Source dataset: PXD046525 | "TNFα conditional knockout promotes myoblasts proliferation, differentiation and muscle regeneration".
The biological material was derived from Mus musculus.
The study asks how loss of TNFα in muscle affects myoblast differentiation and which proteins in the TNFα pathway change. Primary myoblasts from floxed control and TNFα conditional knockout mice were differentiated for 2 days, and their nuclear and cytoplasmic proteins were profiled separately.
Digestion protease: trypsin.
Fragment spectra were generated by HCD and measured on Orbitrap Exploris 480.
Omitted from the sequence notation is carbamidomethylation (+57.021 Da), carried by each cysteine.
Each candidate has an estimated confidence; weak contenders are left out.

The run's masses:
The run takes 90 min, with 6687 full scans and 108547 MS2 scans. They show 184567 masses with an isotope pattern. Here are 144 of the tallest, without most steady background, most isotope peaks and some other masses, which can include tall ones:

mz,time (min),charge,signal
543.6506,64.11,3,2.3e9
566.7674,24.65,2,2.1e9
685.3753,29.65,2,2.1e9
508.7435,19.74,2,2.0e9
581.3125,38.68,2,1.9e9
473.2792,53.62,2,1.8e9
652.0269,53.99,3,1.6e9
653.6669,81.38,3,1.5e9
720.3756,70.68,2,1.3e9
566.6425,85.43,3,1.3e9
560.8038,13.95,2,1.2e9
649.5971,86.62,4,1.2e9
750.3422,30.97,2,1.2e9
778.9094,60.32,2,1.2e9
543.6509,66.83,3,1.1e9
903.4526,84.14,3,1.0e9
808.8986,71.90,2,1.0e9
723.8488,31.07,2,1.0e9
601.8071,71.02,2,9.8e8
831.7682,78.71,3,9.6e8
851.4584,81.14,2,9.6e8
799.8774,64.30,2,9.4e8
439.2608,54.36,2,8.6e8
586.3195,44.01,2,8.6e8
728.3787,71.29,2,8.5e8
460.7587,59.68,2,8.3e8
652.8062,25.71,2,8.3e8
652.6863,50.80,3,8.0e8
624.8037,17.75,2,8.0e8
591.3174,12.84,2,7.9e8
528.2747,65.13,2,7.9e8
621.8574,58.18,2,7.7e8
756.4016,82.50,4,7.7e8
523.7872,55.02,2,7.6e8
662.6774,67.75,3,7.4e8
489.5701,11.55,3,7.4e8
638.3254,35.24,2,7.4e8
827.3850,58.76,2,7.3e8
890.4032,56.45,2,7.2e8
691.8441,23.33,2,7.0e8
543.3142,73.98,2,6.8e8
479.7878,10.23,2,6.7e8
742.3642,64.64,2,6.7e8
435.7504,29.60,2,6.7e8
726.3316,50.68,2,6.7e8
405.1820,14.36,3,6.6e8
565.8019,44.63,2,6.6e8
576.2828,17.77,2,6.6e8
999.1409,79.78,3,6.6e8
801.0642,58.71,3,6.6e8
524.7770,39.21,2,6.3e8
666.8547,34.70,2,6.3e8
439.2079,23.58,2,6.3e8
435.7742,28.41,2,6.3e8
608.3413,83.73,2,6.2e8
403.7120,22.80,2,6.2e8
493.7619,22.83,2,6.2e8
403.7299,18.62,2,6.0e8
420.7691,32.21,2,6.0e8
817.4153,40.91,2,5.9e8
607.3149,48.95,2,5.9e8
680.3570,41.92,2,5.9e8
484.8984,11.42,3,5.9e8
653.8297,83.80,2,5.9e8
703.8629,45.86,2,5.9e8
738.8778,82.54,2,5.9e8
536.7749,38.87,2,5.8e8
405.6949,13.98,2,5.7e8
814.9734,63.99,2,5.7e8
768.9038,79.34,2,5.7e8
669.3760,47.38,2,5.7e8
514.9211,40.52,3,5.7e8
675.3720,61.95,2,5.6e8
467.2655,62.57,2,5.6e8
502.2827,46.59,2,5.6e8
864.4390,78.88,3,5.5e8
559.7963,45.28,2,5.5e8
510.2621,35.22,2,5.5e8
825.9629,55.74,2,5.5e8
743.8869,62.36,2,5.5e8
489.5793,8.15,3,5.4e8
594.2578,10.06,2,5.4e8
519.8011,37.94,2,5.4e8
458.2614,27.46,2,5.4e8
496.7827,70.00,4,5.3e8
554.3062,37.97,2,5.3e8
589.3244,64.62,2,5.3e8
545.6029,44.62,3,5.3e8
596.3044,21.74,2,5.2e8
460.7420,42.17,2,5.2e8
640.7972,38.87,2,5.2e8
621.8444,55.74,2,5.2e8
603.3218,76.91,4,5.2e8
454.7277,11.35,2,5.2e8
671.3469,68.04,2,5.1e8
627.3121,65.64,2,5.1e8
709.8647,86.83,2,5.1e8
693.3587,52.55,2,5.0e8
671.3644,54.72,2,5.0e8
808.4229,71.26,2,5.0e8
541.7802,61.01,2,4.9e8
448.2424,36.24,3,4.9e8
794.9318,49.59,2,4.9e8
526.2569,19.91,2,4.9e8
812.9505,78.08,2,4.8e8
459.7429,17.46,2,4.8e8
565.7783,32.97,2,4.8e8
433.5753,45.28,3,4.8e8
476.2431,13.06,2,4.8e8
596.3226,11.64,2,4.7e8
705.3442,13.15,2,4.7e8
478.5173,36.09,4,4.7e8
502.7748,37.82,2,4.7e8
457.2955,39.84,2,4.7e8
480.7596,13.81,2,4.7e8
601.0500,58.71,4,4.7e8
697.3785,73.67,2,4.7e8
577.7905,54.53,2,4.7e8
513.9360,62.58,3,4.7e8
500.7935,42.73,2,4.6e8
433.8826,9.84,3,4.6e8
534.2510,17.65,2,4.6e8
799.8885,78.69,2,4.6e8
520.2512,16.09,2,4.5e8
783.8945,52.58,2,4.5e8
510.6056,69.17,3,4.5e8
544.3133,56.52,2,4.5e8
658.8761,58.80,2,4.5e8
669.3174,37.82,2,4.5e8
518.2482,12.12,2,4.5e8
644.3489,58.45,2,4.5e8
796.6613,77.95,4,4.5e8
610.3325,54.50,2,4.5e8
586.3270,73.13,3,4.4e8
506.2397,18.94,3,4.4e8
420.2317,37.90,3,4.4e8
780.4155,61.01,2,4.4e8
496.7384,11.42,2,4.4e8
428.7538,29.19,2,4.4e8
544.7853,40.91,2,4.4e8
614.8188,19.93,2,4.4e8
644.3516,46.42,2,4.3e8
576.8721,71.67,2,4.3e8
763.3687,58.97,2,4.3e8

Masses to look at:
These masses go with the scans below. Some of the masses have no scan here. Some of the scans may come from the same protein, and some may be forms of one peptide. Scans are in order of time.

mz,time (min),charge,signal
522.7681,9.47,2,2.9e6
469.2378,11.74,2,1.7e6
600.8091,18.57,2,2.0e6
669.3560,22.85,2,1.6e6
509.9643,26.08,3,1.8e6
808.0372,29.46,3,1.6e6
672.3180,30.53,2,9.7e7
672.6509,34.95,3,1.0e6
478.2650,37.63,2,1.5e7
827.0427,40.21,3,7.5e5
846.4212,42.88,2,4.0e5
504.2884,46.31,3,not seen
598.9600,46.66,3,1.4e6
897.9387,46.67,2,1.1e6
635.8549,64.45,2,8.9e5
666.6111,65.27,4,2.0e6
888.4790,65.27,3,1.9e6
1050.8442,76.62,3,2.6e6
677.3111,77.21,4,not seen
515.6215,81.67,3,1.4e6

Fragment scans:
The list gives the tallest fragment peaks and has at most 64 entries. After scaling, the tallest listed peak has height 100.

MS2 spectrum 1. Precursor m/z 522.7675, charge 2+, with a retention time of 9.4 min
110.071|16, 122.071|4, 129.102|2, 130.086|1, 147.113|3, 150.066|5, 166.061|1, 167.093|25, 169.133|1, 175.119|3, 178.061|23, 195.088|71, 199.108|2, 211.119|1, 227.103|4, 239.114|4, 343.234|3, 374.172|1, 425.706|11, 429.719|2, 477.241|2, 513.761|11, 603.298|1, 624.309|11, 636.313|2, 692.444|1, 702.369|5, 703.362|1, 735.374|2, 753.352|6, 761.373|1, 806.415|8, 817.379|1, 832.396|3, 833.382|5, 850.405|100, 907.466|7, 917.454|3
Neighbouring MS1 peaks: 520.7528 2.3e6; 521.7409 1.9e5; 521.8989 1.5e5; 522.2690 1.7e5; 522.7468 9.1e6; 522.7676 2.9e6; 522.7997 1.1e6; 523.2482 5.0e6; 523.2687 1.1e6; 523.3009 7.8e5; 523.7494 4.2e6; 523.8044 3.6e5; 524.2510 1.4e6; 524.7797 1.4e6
Assignments: {"y1+": 175.12, "y5+": 636.31, "y6+": 735.37, "y7+": 806.42, "y8+": 907.47, "b2+": 239.11, "a2+": 211.12, "parent-H2O++": 513.76, "immonium H": 110.07}
Matches:
1. HTAVICTSR (0.99)
Probable second peptide in the scan: GHPEFSTNR [z=2] - b2+ 195.09, y4+ 477.24, y5+ 624.31, y6+ 753.35, y7+ 850.41

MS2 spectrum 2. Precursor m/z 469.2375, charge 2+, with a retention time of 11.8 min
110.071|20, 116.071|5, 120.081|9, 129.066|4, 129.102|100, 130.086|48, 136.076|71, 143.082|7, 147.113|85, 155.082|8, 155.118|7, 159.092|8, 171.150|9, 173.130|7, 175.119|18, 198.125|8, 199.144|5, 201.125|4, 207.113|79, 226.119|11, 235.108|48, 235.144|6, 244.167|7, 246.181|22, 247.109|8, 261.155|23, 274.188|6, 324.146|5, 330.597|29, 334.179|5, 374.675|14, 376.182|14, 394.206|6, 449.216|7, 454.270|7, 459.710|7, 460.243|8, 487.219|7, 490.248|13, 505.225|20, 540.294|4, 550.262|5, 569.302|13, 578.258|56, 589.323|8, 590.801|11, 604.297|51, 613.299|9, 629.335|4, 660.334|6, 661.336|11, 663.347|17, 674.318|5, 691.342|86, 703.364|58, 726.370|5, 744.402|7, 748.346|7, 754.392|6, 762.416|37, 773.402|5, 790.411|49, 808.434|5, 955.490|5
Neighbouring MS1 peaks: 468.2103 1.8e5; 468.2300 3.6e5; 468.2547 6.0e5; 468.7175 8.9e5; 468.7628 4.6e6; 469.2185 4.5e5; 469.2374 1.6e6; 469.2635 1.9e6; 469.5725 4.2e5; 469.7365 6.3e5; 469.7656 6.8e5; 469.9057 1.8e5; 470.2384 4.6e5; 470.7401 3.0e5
Assignments: {"y1+": 147.11, "y2+": 261.16, "y3+": 376.18, "y4+": 505.23, "y5+": 604.30, "y6+": 703.36, "b2+": 235.11, "b3+": 334.18, "y1-H2O+": 129.10, "y1-NH3+": 130.09, "y4-H2O+": 487.22, "a2+": 207.11, "VV-CO internal": 171.15, "VV internal": 199.14, "immonium Y": 136.08}
Matches:
1. AYVVEDNK (0.99)
Probable second peptide in the scan: RYEEIVK [z=2] - y2+ 246.18, b3+ 449.22, b4+ 578.26, b5+ 691.34, b6+ 790.41

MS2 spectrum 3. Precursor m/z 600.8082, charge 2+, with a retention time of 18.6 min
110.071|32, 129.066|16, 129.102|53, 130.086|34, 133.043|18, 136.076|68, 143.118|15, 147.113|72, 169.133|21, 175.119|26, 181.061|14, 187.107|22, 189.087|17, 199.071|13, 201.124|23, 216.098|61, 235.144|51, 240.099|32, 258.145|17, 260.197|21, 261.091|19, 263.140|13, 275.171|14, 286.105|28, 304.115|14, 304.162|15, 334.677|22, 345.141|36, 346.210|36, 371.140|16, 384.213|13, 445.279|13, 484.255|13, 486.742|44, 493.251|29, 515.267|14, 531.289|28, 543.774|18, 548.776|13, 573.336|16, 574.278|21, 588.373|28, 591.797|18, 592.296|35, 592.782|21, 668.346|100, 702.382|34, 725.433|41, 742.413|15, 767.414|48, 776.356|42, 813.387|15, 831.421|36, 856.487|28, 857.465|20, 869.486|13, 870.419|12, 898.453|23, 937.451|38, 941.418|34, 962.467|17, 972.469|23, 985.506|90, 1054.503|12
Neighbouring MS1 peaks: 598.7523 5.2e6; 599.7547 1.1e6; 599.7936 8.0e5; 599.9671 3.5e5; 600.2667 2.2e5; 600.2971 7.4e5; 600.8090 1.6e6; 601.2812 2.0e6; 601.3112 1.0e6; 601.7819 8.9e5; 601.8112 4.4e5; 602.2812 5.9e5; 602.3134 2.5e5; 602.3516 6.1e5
Assignments: {"y1+": 147.11, "y2+": 260.20, "y5+": 588.37, "y6+": 725.43, "y7+": 856.49, "y8+": 985.51, "y8++": 493.25, "b2+": 216.10, "b3+": 345.14, "b8+": 941.42, "b9+": 1054.50, "y1-H2O+": 129.10, "y1-NH3+": 130.09, "y8-H2O++": 484.26, "y9-NH3++": 548.78, "b2-NH3+": 199.07, "parent-H2O++": 591.80, "parent-NH3++": 592.30, "immonium H": 110.07}
Matches:
1. SQEMHSLQLK (0.99)

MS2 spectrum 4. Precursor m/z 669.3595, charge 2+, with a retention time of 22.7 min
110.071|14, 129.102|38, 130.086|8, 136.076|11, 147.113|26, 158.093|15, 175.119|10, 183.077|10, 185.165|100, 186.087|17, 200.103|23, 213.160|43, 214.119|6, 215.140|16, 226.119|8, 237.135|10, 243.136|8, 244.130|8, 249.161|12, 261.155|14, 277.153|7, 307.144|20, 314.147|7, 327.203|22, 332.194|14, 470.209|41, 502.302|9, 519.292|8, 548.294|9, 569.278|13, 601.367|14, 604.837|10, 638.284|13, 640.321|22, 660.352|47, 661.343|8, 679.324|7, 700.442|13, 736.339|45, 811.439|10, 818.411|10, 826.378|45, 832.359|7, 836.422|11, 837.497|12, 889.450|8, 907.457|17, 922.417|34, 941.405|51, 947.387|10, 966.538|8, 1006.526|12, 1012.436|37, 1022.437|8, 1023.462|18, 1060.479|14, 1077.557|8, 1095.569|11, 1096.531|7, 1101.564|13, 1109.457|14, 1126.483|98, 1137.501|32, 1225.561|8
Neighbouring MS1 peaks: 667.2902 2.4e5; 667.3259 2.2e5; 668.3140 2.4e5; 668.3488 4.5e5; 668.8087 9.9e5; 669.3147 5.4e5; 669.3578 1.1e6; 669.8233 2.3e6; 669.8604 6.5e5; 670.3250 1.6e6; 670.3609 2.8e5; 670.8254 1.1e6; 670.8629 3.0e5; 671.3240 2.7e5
Assignments: {"y1+": 147.11, "y2+": 261.16, "y3+": 332.19, "y5+": 502.30, "y6+": 601.37, "y7+": 700.44, "y8+": 837.50, "y9+": 966.54, "y10+": 1095.57, "y10++": 548.29, "y11++": 604.84, "b2+": 243.14, "b5+": 638.28, "b7+": 836.42, "b8+": 907.46, "b9+": 1006.53, "b10+": 1077.56, "y1-H2O+": 129.10, "y1-NH3+": 130.09, "y2-NH3+": 244.13, "b7-H2O+": 818.41, "b8-H2O+": 889.45, "a2+": 215.14, "parent-H2O++": 660.35, "immonium H": 110.07}
Matches:
1. ELEEHVVAVANK (0.99)
Probable second peptide in the scan: LVNADGEAVYCK [z=2] - b2+ 213.16, y2+ 307.14, b3+ 327.20, y3+ 470.21, y4+ 569.28, y7+ 826.38, y8+ 941.41, y9+ 1012.44, y10+ 1126.48, y11+ 1225.56

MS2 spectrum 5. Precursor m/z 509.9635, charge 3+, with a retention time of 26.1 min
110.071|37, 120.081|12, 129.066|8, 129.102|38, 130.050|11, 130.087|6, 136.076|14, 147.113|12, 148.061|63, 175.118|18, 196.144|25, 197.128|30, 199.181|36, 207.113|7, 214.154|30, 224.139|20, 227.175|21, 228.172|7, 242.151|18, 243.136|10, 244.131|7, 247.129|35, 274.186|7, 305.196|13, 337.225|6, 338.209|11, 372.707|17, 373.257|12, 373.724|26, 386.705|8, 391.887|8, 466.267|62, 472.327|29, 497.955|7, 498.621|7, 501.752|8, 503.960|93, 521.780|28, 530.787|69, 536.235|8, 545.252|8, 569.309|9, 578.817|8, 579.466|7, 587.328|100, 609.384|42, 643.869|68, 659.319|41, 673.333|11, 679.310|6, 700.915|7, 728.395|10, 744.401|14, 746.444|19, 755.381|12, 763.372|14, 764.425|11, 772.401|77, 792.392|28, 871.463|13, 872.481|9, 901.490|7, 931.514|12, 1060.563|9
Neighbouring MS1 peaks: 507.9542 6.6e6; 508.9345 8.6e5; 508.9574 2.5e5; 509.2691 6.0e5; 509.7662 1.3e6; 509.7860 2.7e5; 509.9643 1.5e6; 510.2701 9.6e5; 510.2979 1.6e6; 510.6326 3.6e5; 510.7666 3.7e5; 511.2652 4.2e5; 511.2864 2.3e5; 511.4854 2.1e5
Assignments: {"y1+": 175.12, "y2+": 274.19, "y3+": 373.26, "y4+": 472.33, "y5+": 609.38, "y5++": 305.20, "y6+": 746.44, "y6++": 373.72, "y8+": 931.51, "y8++": 466.27, "y9+": 1060.56, "y9++": 530.79, "y10++": 587.33, "y10+++": 391.89, "y11++": 643.87, "b2+": 242.15, "y9-H2O++": 521.78, "y10-NH3++": 578.82, "b2-H2O+": 224.14, "b3-H2O+": 337.23, "b3-NH3+": 338.21, "b7-H2O+": 764.43, "b8-H2O+": 901.49, "b10-H2O++": 569.31, "a2+": 214.15, "parent-H2O+++": 503.96, "LI-CO internal": 199.18, "LI internal": 227.18, "LE internal": 243.14, "immonium H": 110.07}
Matches:
1. QLILEGQHHVVVR (0.99)

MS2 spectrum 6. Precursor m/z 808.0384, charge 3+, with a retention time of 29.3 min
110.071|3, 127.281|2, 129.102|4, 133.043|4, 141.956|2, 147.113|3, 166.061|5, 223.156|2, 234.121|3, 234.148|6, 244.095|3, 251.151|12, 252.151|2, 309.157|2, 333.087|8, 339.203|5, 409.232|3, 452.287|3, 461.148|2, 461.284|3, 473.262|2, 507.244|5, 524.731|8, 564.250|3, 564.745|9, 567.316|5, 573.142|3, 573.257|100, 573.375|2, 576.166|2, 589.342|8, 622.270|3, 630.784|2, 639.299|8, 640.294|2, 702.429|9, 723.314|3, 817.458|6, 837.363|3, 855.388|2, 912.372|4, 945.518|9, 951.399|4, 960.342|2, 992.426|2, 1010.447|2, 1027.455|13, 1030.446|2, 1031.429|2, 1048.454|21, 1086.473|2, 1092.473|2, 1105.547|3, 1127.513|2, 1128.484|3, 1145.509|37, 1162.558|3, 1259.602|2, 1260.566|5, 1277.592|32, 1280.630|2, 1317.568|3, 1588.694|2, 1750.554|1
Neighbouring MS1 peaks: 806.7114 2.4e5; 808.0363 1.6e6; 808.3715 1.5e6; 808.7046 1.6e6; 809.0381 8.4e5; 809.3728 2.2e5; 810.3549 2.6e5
Assignments: {"y1+": 147.11, "y2+": 234.15, "y5+": 507.24, "y6+": 622.27, "y7+": 723.31, "y8+": 837.36, "y9+": 951.40, "y10+": 1048.45, "y10++": 524.73, "y11+": 1145.51, "y11++": 573.26, "y13+": 1317.57, "y20++": 1086.47, "b2+": 251.15, "b4+": 461.28, "b5+": 589.34, "b6+": 702.43, "b7+": 817.46, "b7++": 409.23, "b8+": 945.52, "b8++": 473.26, "b9+": 1105.55, "b10+": 1162.56, "b11+": 1277.59, "b11++": 639.30, "y1-H2O+": 129.10, "y10-NH3+": 1031.43, "y11-NH3+": 1128.48, "y11-H2O++": 564.25, "y11-NH3++": 564.75, "b11-H2O+": 1259.60, "b11-NH3+": 1260.57, "b11-NH3++": 630.78, "a2+": 223.16, "DQ internal": 244.10, "PPN internal": 309.16, "CGD internal": 333.09, "PLQ internal": 339.20, "PLQI internal": 452.29, "DQCG internal": 461.15, "PLQID internal": 567.32, "immonium H": 110.07, "immonium C(cam)": 133.04}
Matches:
1. IHPLQIDQCGDPPNNTDGSESK (0.99)

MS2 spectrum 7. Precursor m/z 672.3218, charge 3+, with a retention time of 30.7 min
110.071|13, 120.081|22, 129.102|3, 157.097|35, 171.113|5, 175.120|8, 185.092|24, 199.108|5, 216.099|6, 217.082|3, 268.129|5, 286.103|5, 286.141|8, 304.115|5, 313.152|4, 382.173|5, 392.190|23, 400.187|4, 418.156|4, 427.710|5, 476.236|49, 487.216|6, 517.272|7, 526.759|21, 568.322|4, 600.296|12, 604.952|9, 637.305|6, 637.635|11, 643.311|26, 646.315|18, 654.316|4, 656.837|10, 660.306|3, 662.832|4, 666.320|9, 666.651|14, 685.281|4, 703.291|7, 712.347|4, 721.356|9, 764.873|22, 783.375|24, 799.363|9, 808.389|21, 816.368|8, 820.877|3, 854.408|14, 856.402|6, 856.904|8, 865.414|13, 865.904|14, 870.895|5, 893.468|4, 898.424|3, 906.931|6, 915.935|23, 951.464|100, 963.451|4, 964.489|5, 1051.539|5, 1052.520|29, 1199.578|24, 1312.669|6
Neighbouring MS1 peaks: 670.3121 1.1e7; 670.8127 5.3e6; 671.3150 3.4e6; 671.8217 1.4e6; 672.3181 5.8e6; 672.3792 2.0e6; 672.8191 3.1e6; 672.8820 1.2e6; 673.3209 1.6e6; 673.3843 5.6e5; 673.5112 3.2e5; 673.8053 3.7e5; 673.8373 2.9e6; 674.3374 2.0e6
Assignments: {"y1+": 175.12, "y4+": 517.27, "y5+": 646.32, "y6+": 783.38, "y6++": 392.19, "y7+": 854.41, "y7++": 427.71, "y8+": 951.46, "y8++": 476.24, "y9+": 1052.52, "y9++": 526.76, "y10+": 1199.58, "y10++": 600.30, "y11+": 1312.67, "y11++": 656.84, "y12++": 721.36, "y13++": 764.87, "y14++": 808.39, "y15++": 865.41, "y16++": 915.94, "y17+++": 643.31, "b2+": 185.09, "b3+": 286.14, "b4+": 400.19, "b5+": 487.22, "b7+": 703.29, "b8+": 816.37, "b9+": 963.45, "y12-H2O++": 712.35, "y15-H2O++": 856.40, "y15-NH3++": 856.90, "y16-H2O++": 906.93, "b3-H2O+": 268.13, "b4-H2O+": 382.17, "b7-H2O+": 685.28, "a2+": 157.10, "parent-H2O+++": 666.32, "parent-NH3+++": 666.65, "PT-CO internal": 171.11, "PT internal": 199.11, "TN internal": 216.10, "SE internal": 217.08, "SSE-H2O internal": 286.10, "SSE internal": 304.12, "PTN internal": 313.15, "NSSE internal": 418.16, "immonium H": 110.07, "immonium F": 120.08}
Matches:
1. SPTNSSEIFTPAHEENVR (0.99)

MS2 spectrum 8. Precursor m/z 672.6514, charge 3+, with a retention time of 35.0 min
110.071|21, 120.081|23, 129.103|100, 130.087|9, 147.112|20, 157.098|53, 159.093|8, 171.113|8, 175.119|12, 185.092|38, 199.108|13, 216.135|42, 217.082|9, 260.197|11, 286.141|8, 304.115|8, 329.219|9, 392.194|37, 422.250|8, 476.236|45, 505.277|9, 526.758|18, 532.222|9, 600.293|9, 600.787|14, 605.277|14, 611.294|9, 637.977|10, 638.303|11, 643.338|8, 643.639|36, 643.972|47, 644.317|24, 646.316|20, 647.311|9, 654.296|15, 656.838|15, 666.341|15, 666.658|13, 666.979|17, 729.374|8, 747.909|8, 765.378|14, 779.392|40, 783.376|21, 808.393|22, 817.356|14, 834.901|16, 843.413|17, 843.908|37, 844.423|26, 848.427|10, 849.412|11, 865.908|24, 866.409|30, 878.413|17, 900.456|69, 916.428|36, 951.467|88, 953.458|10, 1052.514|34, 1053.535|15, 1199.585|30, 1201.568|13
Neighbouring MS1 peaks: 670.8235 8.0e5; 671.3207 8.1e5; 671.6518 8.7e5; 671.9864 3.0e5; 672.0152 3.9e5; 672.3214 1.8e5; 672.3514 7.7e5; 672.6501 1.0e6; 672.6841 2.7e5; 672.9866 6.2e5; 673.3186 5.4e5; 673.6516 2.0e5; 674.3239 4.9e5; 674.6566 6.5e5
Against scan 7, this peptide measures about 0.99 Da heavier. Recurring here: that scan's y8+, y8++, y9+, y9++, y10+, y10++, y11++ and y14++. Moved by the same mass, divided by the ion's charge: scan 7's b8+ to 817.36, y15++ to 865.91, y16++ to 916.43, y17+++ to 643.64.
Assignments: {"y1+": 175.12, "y5+": 646.32, "y6+": 783.38, "y6++": 392.19, "y8+": 951.47, "y8++": 476.24, "y9+": 1052.51, "y9++": 526.76, "y10+": 1199.59, "y10++": 600.29, "y11++": 656.84, "y14++": 808.39, "y15++": 865.91, "y16++": 916.43, "y17+++": 643.64, "b2+": 185.09, "b3+": 286.14, "b8+": 817.36, "a2+": 157.10, "parent-NH3+++": 666.98, "PT-CO internal": 171.11, "PT internal": 199.11, "TN(deam) internal": 217.08, "TN(deam)S internal": 304.12, "immonium H": 110.07, "immonium F": 120.08, "y17+++ isotope": 643.97, "y15++ isotope": 866.41}
Matches:
1. SPTN(deam)SSEIFTPAHEENVR (0.98)

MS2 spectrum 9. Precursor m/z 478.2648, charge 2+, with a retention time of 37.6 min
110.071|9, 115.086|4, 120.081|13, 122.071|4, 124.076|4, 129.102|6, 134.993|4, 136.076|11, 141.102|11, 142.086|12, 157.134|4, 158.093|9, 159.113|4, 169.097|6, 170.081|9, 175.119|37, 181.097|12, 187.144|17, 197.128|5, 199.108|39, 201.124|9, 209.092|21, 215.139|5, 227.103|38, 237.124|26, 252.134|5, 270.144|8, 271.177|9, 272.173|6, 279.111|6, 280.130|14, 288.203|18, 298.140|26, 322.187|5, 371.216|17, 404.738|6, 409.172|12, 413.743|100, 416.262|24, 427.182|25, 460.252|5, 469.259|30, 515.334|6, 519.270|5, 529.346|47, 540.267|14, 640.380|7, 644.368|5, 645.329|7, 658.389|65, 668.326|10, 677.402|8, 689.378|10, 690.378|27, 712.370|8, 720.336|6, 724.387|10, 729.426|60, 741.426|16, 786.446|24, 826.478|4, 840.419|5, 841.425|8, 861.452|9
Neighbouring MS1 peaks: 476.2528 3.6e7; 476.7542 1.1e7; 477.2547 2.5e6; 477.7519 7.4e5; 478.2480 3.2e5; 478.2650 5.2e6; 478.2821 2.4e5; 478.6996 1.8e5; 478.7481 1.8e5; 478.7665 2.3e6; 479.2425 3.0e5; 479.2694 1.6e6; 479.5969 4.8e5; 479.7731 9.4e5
Assignments: {"y1+": 175.12, "y2+": 288.20, "y3+": 416.26, "y4+": 529.35, "y5+": 658.39, "y6+": 729.43, "y7+": 826.48, "y7++": 413.74, "b2+": 227.10, "b3+": 298.14, "b4+": 427.18, "b5+": 540.27, "b6+": 668.33, "y1-NH3+": 158.09, "y2-NH3+": 271.18, "y5-H2O+": 640.38, "y7-H2O++": 404.74, "b2-H2O+": 209.09, "b3-H2O+": 280.13, "b4-H2O+": 409.17, "a2+": 199.11, "a3+": 270.14, "parent-H2O++": 469.26, "PA-CO internal": 141.10, "PA internal": 169.10}
Matches:
1. EPAELQIR (0.75)

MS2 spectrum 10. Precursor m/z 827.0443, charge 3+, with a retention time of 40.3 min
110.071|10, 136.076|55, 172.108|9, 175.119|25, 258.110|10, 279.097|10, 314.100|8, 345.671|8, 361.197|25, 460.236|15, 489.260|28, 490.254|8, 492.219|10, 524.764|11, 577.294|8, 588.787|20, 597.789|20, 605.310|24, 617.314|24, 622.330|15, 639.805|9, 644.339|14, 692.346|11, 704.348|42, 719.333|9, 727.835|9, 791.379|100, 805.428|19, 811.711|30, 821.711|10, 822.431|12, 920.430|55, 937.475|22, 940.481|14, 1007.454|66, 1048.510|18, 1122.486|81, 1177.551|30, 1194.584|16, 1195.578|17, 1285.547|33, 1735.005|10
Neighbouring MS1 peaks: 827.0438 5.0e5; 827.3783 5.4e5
Assignments: {"y1+": 175.12, "y2+": 361.20, "y3+": 489.26, "y4+": 617.31, "y5+": 704.35, "y6+": 791.38, "y7+": 920.43, "y8+": 1007.45, "y9+": 1122.49, "y10+": 1285.55, "b6+": 622.33, "b8+": 822.43, "b9+": 937.48, "b11+": 1194.58, "b11++": 597.79, "b5-NH3+": 492.22, "b6-NH3+": 605.31, "b7-NH3+": 692.35, "b8-NH3+": 805.43, "b9-H2O++": 460.24, "b10-NH3+": 1048.51, "b10-NH3++": 524.76, "b11-NH3+": 1177.55, "b11-H2O++": 588.79, "b13-H2O++": 727.84, "a2+": 172.11, "QE internal": 258.11, "YD internal": 279.10, "immonium H": 110.07, "immonium Y": 136.08, "b11+ isotope": 1195.58}
Matches:
1. QAATHISLDQEYDSESSQQWR (0.99)

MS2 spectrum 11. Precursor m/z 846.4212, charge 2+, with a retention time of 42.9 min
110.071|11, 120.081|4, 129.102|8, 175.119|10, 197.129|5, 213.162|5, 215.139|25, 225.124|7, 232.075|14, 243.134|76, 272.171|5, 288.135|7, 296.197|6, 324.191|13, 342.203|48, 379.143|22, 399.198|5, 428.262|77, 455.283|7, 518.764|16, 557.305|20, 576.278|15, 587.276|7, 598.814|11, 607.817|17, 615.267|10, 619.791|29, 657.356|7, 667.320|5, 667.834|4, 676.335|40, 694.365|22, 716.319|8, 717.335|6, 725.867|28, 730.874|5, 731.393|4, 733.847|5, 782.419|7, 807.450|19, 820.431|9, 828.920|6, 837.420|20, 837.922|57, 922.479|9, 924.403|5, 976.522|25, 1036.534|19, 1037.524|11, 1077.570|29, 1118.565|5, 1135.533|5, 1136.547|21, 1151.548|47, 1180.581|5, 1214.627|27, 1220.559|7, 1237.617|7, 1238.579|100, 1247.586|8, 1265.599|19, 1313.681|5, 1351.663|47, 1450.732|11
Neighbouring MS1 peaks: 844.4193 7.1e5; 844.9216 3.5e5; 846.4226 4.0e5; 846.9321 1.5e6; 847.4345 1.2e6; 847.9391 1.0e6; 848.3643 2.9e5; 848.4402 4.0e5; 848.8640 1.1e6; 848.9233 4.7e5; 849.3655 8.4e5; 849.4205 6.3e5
Assignments: {"y1+": 175.12, "y2+": 272.17, "y7+": 820.43, "y9+": 976.52, "y10+": 1077.57, "y11+": 1214.63, "y11++": 607.82, "y12+": 1313.68, "b2+": 232.08, "b3+": 379.14, "b5+": 615.27, "b6+": 716.32, "y11-H2O++": 598.81, "a5+": 587.28, "parent-H2O++": 837.42, "immonium H": 110.07, "immonium F": 120.08}
Matches:
1. ACFVHTGVYNLGTPR (0.99)

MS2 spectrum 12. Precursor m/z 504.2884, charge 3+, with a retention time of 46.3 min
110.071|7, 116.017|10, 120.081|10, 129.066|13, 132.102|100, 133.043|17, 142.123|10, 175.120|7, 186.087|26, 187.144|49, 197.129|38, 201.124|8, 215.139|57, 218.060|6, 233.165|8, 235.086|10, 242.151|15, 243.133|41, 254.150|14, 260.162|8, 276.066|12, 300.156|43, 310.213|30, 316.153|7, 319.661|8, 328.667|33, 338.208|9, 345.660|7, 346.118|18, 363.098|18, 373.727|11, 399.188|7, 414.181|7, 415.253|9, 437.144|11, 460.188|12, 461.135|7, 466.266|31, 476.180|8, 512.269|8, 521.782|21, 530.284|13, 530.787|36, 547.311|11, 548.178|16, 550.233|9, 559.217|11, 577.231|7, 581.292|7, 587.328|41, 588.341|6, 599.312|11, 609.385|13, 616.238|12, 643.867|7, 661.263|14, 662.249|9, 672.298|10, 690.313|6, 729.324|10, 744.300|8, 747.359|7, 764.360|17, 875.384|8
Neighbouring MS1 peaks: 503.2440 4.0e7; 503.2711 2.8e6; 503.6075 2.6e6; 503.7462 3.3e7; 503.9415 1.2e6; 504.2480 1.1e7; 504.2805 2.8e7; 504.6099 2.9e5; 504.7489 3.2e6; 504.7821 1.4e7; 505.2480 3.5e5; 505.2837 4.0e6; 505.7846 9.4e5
Compared with scan 5, the neutral mass is about 17.03 Da lighter. Shared peaks include that scan's y1+, y5+, y6++, y8++, y9++, y10++ and y11++.
Assignments: {"y1+": 175.12, "y5+": 609.39, "y6++": 373.73, "y8++": 466.27, "y9++": 530.79, "y10++": 587.33, "y11++": 643.87, "b3+": 338.21, "y9-H2O++": 521.78, "a2+": 197.13, "a3+": 310.21, "LEG internal": 300.16, "immonium H": 110.07}
Matches:
1. (pyro)-QLILEGQHHVVVR (0.99)

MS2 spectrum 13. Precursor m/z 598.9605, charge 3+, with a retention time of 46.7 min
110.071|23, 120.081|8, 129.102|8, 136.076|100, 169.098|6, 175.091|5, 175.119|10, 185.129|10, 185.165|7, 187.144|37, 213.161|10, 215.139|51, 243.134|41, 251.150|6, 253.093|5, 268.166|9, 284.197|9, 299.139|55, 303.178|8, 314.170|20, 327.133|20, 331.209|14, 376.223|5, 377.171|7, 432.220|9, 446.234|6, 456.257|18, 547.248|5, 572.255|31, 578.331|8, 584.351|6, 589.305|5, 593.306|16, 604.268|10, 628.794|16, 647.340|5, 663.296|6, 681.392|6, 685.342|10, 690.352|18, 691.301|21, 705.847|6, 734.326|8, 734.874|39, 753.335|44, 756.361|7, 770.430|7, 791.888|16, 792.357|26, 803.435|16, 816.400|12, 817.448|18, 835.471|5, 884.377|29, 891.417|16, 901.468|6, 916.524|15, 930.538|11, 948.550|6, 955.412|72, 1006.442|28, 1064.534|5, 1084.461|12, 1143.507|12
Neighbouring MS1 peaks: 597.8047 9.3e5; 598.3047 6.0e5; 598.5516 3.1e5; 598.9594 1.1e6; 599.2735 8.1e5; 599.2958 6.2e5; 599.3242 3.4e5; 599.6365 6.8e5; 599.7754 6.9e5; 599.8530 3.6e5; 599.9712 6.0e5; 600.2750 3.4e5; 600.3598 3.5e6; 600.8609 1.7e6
Assignments: {"y1+": 175.12, "y2+": 303.18, "y3+": 432.22, "y4+": 547.25, "y5+": 604.27, "y6+": 691.30, "y7+": 792.36, "y8+": 891.42, "y9+": 1006.44, "y10+": 1143.51, "y10++": 572.26, "y11++": 628.79, "y12++": 685.34, "y13++": 734.87, "y14++": 816.40, "b2+": 327.13, "a2+": 299.14, "VL-CO internal": 185.17, "VL internal": 213.16, "LH internal": 251.15, "HD internal": 253.09, "YVL internal": 376.22, "immonium H": 110.07, "immonium Y": 136.08}
Matches:
1. YYVLLHDVTSGDEQR (0.99)
Probable second peptide in the scan: LEAMCFDGVR [z=2] - b2+ 243.13, b3+ 314.17, y3+ 331.21, y4+ 446.23, y5+ 593.31, y6+ 753.34, y7+ 884.38, y8+ 955.41, y9+ 1084.46

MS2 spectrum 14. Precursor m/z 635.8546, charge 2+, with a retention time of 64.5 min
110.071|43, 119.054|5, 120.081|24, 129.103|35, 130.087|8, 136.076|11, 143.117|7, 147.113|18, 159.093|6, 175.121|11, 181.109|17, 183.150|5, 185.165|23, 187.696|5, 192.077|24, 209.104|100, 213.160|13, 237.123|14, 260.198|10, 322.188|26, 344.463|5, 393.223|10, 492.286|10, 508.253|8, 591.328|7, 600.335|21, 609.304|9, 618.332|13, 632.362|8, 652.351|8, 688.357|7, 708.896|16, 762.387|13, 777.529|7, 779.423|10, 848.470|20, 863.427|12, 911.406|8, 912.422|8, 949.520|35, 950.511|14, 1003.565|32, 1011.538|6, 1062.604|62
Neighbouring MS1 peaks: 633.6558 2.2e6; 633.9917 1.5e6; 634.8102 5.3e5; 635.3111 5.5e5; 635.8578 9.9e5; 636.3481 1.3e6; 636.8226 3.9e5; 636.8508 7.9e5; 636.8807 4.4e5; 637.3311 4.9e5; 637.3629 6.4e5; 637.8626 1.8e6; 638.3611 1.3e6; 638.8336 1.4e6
Assignments: {"y1+": 147.11, "y2+": 260.20, "y4+": 492.29, "y7+": 848.47, "y8+": 949.52, "y9+": 1062.60, "y10++": 600.34, "b2+": 209.10, "b3+": 322.19, "b7+": 779.42, "y1-H2O+": 129.10, "y1-NH3+": 130.09, "y10-H2O++": 591.33, "a2+": 181.11, "immonium H": 110.07, "immonium W": 159.09}
Matches:
1. AHLTGWLMTLK (0.99)

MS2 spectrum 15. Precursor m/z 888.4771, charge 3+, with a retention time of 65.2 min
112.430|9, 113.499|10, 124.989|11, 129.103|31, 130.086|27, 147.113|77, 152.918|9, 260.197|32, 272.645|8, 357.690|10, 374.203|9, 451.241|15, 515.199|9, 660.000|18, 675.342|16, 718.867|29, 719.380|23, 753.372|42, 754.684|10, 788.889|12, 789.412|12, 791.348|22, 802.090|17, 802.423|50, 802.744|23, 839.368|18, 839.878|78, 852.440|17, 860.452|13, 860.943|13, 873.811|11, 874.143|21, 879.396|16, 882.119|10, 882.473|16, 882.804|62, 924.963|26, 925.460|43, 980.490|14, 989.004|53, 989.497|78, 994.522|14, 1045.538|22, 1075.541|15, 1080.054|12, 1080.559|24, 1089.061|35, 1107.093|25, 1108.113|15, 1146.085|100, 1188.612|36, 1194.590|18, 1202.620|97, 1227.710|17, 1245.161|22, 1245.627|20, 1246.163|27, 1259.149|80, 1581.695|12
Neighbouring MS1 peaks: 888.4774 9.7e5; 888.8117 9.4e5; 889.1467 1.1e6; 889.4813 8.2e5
Assignments: {"y1+": 147.11, "y2+": 260.20, "y11+": 1227.71, "y20++": 1107.09, "b3+": 451.24, "b12++": 718.87, "b15++": 860.45, "b16++": 924.96, "b17++": 989.00, "b18++": 1045.54, "b19++": 1089.06, "b20++": 1146.09, "b21++": 1202.62, "b22++": 1259.15, "y1-H2O+": 129.10, "y1-NH3+": 130.09, "b9-NH3+": 1075.54, "b17-NH3++": 980.49, "b19-H2O++": 1080.05, "b19-NH3++": 1080.56, "parent-H2O+++": 882.47, "parent-NH3+++": 882.80, "b16++ isotope": 925.46}
Matches:
1. FFRPENTTVSTRPSVEQLSNLIK (0.90)

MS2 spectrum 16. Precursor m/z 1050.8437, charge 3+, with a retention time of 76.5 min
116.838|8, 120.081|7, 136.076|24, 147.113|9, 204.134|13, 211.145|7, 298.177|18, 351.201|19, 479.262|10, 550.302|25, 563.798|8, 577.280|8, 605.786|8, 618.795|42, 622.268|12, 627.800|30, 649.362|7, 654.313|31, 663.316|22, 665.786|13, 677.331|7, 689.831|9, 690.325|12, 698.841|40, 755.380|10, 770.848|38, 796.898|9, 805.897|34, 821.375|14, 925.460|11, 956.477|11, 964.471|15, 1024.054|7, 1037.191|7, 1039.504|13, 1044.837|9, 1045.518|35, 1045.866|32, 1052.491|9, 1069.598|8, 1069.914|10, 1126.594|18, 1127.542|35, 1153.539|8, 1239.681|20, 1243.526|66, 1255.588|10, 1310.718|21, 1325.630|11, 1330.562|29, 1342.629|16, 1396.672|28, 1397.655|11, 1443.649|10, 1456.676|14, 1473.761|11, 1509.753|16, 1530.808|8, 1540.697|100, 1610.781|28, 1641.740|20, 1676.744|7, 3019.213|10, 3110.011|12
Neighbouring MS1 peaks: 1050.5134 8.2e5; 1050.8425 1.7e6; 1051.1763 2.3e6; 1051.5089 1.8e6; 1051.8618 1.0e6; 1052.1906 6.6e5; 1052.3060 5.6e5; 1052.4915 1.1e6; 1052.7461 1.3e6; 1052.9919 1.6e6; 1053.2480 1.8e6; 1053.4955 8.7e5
Assignments: {"y1+": 147.11, "y11+": 1243.53, "y11++": 622.27, "y12+": 1330.56, "y12++": 665.79, "y13+": 1443.65, "y14+": 1540.70, "y14++": 770.85, "y15+": 1641.74, "y15++": 821.38, "b5+": 677.33, "b7+": 925.46, "b9+": 1039.50, "b10+": 1153.54, "b10++": 577.28, "b11++": 627.80, "b12+": 1325.63, "b12++": 663.32, "b13+": 1396.67, "b13++": 698.84, "b14+": 1509.75, "b14++": 755.38, "b15+": 1610.78, "b15++": 805.90, "b8-H2O+": 964.47, "b11-H2O++": 618.80, "b12-H2O++": 654.31, "b13-H2O++": 689.83, "b13-NH3++": 690.33, "b15-H2O++": 796.90, "parent-H2O+++": 1044.84, "PL internal": 211.15, "PLS internal": 298.18, "immonium F": 120.08, "immonium Y": 136.08}
Matches:
1. RPEFFTFGGNTAALTPLSPSTSENCSAYK (0.90)

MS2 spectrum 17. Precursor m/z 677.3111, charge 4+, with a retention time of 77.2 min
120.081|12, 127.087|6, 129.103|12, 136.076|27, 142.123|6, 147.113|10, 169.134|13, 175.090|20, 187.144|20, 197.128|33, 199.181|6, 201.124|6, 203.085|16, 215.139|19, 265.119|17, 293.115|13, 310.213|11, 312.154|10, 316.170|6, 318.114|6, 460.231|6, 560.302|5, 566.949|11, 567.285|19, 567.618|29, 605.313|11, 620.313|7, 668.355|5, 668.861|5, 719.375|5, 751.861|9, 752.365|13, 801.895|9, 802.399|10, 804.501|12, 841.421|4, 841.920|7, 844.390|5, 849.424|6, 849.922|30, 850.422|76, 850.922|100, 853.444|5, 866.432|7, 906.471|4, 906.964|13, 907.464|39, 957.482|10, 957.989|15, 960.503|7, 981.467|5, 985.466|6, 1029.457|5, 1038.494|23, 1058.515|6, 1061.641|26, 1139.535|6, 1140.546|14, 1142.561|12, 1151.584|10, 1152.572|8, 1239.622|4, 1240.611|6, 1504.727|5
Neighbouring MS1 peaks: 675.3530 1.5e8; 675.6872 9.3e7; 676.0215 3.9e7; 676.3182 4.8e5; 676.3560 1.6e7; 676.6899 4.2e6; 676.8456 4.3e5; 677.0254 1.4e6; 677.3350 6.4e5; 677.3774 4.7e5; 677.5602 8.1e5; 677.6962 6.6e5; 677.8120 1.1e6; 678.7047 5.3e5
Assignments: {"y1+": 147.11, "y8+": 1029.46, "y17++": 1058.52, "b2+": 203.09, "b3+": 318.11, "y1-H2O+": 129.10, "y2-NH3+": 201.12, "a2+": 175.09, "immonium F": 120.08, "immonium Y": 136.08}
Matches:
1. MADLCFLVQHYDLAYSCYHTAK (0.60)

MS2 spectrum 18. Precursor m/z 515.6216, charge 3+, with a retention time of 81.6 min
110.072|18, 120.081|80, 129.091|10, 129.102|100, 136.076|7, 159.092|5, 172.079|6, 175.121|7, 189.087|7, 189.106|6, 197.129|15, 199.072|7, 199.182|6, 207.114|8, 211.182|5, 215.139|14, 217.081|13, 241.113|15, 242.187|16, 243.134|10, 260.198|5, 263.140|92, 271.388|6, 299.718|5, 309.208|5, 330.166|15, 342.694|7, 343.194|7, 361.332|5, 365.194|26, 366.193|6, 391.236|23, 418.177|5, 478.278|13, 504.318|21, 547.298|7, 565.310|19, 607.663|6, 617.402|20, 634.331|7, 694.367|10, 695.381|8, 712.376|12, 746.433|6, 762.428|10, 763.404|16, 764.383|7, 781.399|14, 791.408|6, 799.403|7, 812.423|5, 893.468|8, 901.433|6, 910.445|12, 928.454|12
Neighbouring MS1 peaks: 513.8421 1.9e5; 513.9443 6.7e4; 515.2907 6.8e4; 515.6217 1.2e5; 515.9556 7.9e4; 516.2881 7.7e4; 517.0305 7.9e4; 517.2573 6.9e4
Assignments: {"y2+": 263.14, "y3+": 391.24, "y4+": 504.32, "y5+": 617.40, "y5++": 309.21, "b3+": 365.19, "b4+": 478.28, "b5+": 565.31, "b6+": 712.38, "b7+": 799.40, "b8+": 928.45, "b5-H2O+": 547.30, "b6-H2O+": 694.37, "b7-H2O+": 781.40, "b8-H2O+": 910.45, "SE-CO internal": 189.09, "SE-H2O internal": 199.07, "EL-CO internal": 215.14, "SE internal": 217.08, "LK internal": 242.19, "EL internal": 243.13, "SEL internal": 330.17, "immonium H": 110.07, "immonium F": 120.08}
Matches:
1. LNHLSFSELLKPF (0.99)

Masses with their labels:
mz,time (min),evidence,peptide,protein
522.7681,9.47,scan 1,HTAVICTSR,Trappc8
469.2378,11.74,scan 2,AYVVEDNK,Trappc8
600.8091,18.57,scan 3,SQEMHSLQLK,Trappc8
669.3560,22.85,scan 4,ELEEHVVAVANK,Trappc8
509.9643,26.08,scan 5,QLILEGQHHVVVR,Trappc8
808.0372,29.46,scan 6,IHPLQIDQCGDPPNNTDGSESK,Trappc8
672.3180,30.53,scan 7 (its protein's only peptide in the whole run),SPTNSSEIFTPAHEENVR,Mcrip1 (rests on one peptide)
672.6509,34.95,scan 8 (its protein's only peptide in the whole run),SPTN(deam)SSEIFTPAHEENVR,Mcrip1 (rests on one peptide)
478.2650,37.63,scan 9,EPAELQIR (uncertain),-
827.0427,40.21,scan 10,QAATHISLDQEYDSESSQQWR,Trappc8
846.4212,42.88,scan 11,ACFVHTGVYNLGTPR,Trappc8
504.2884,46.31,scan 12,(pyro)-QLILEGQHHVVVR,Trappc8
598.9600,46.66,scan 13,YYVLLHDVTSGDEQR,Trappc8
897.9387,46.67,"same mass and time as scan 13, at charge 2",YYVLLHDVTSGDEQR,Trappc8
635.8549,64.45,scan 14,AHLTGWLMTLK,Ankh
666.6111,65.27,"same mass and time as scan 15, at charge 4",FFRPENTTVSTRPSVEQLSNLIK,Trappc8
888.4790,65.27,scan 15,FFRPENTTVSTRPSVEQLSNLIK,Trappc8
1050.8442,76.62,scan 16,RPEFFTFGGNTAALTPLSPSTSENCSAYK,Trappc8
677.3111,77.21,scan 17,MADLCFLVQHYDLAYSCYHTAK (uncertain),"Trappc8, if the peptide is right"
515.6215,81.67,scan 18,LNHLSFSELLKPF,Trappc8

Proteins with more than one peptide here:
- Scans 1, 2, 3, 4, 5, 6, 10, 11, 12, 13, 15, 16 and 18: 12 peptides of Trafficking protein particle complex 8 (Trappc8, A0A286YCX6). These scans cover residues 34-46, 192-206, 298-319, 691-723, 954-982, 1069-1077, 1248-1268, 1291-1313 and 1384-1408 of its 1437 residues. Scan 17 may belong here too.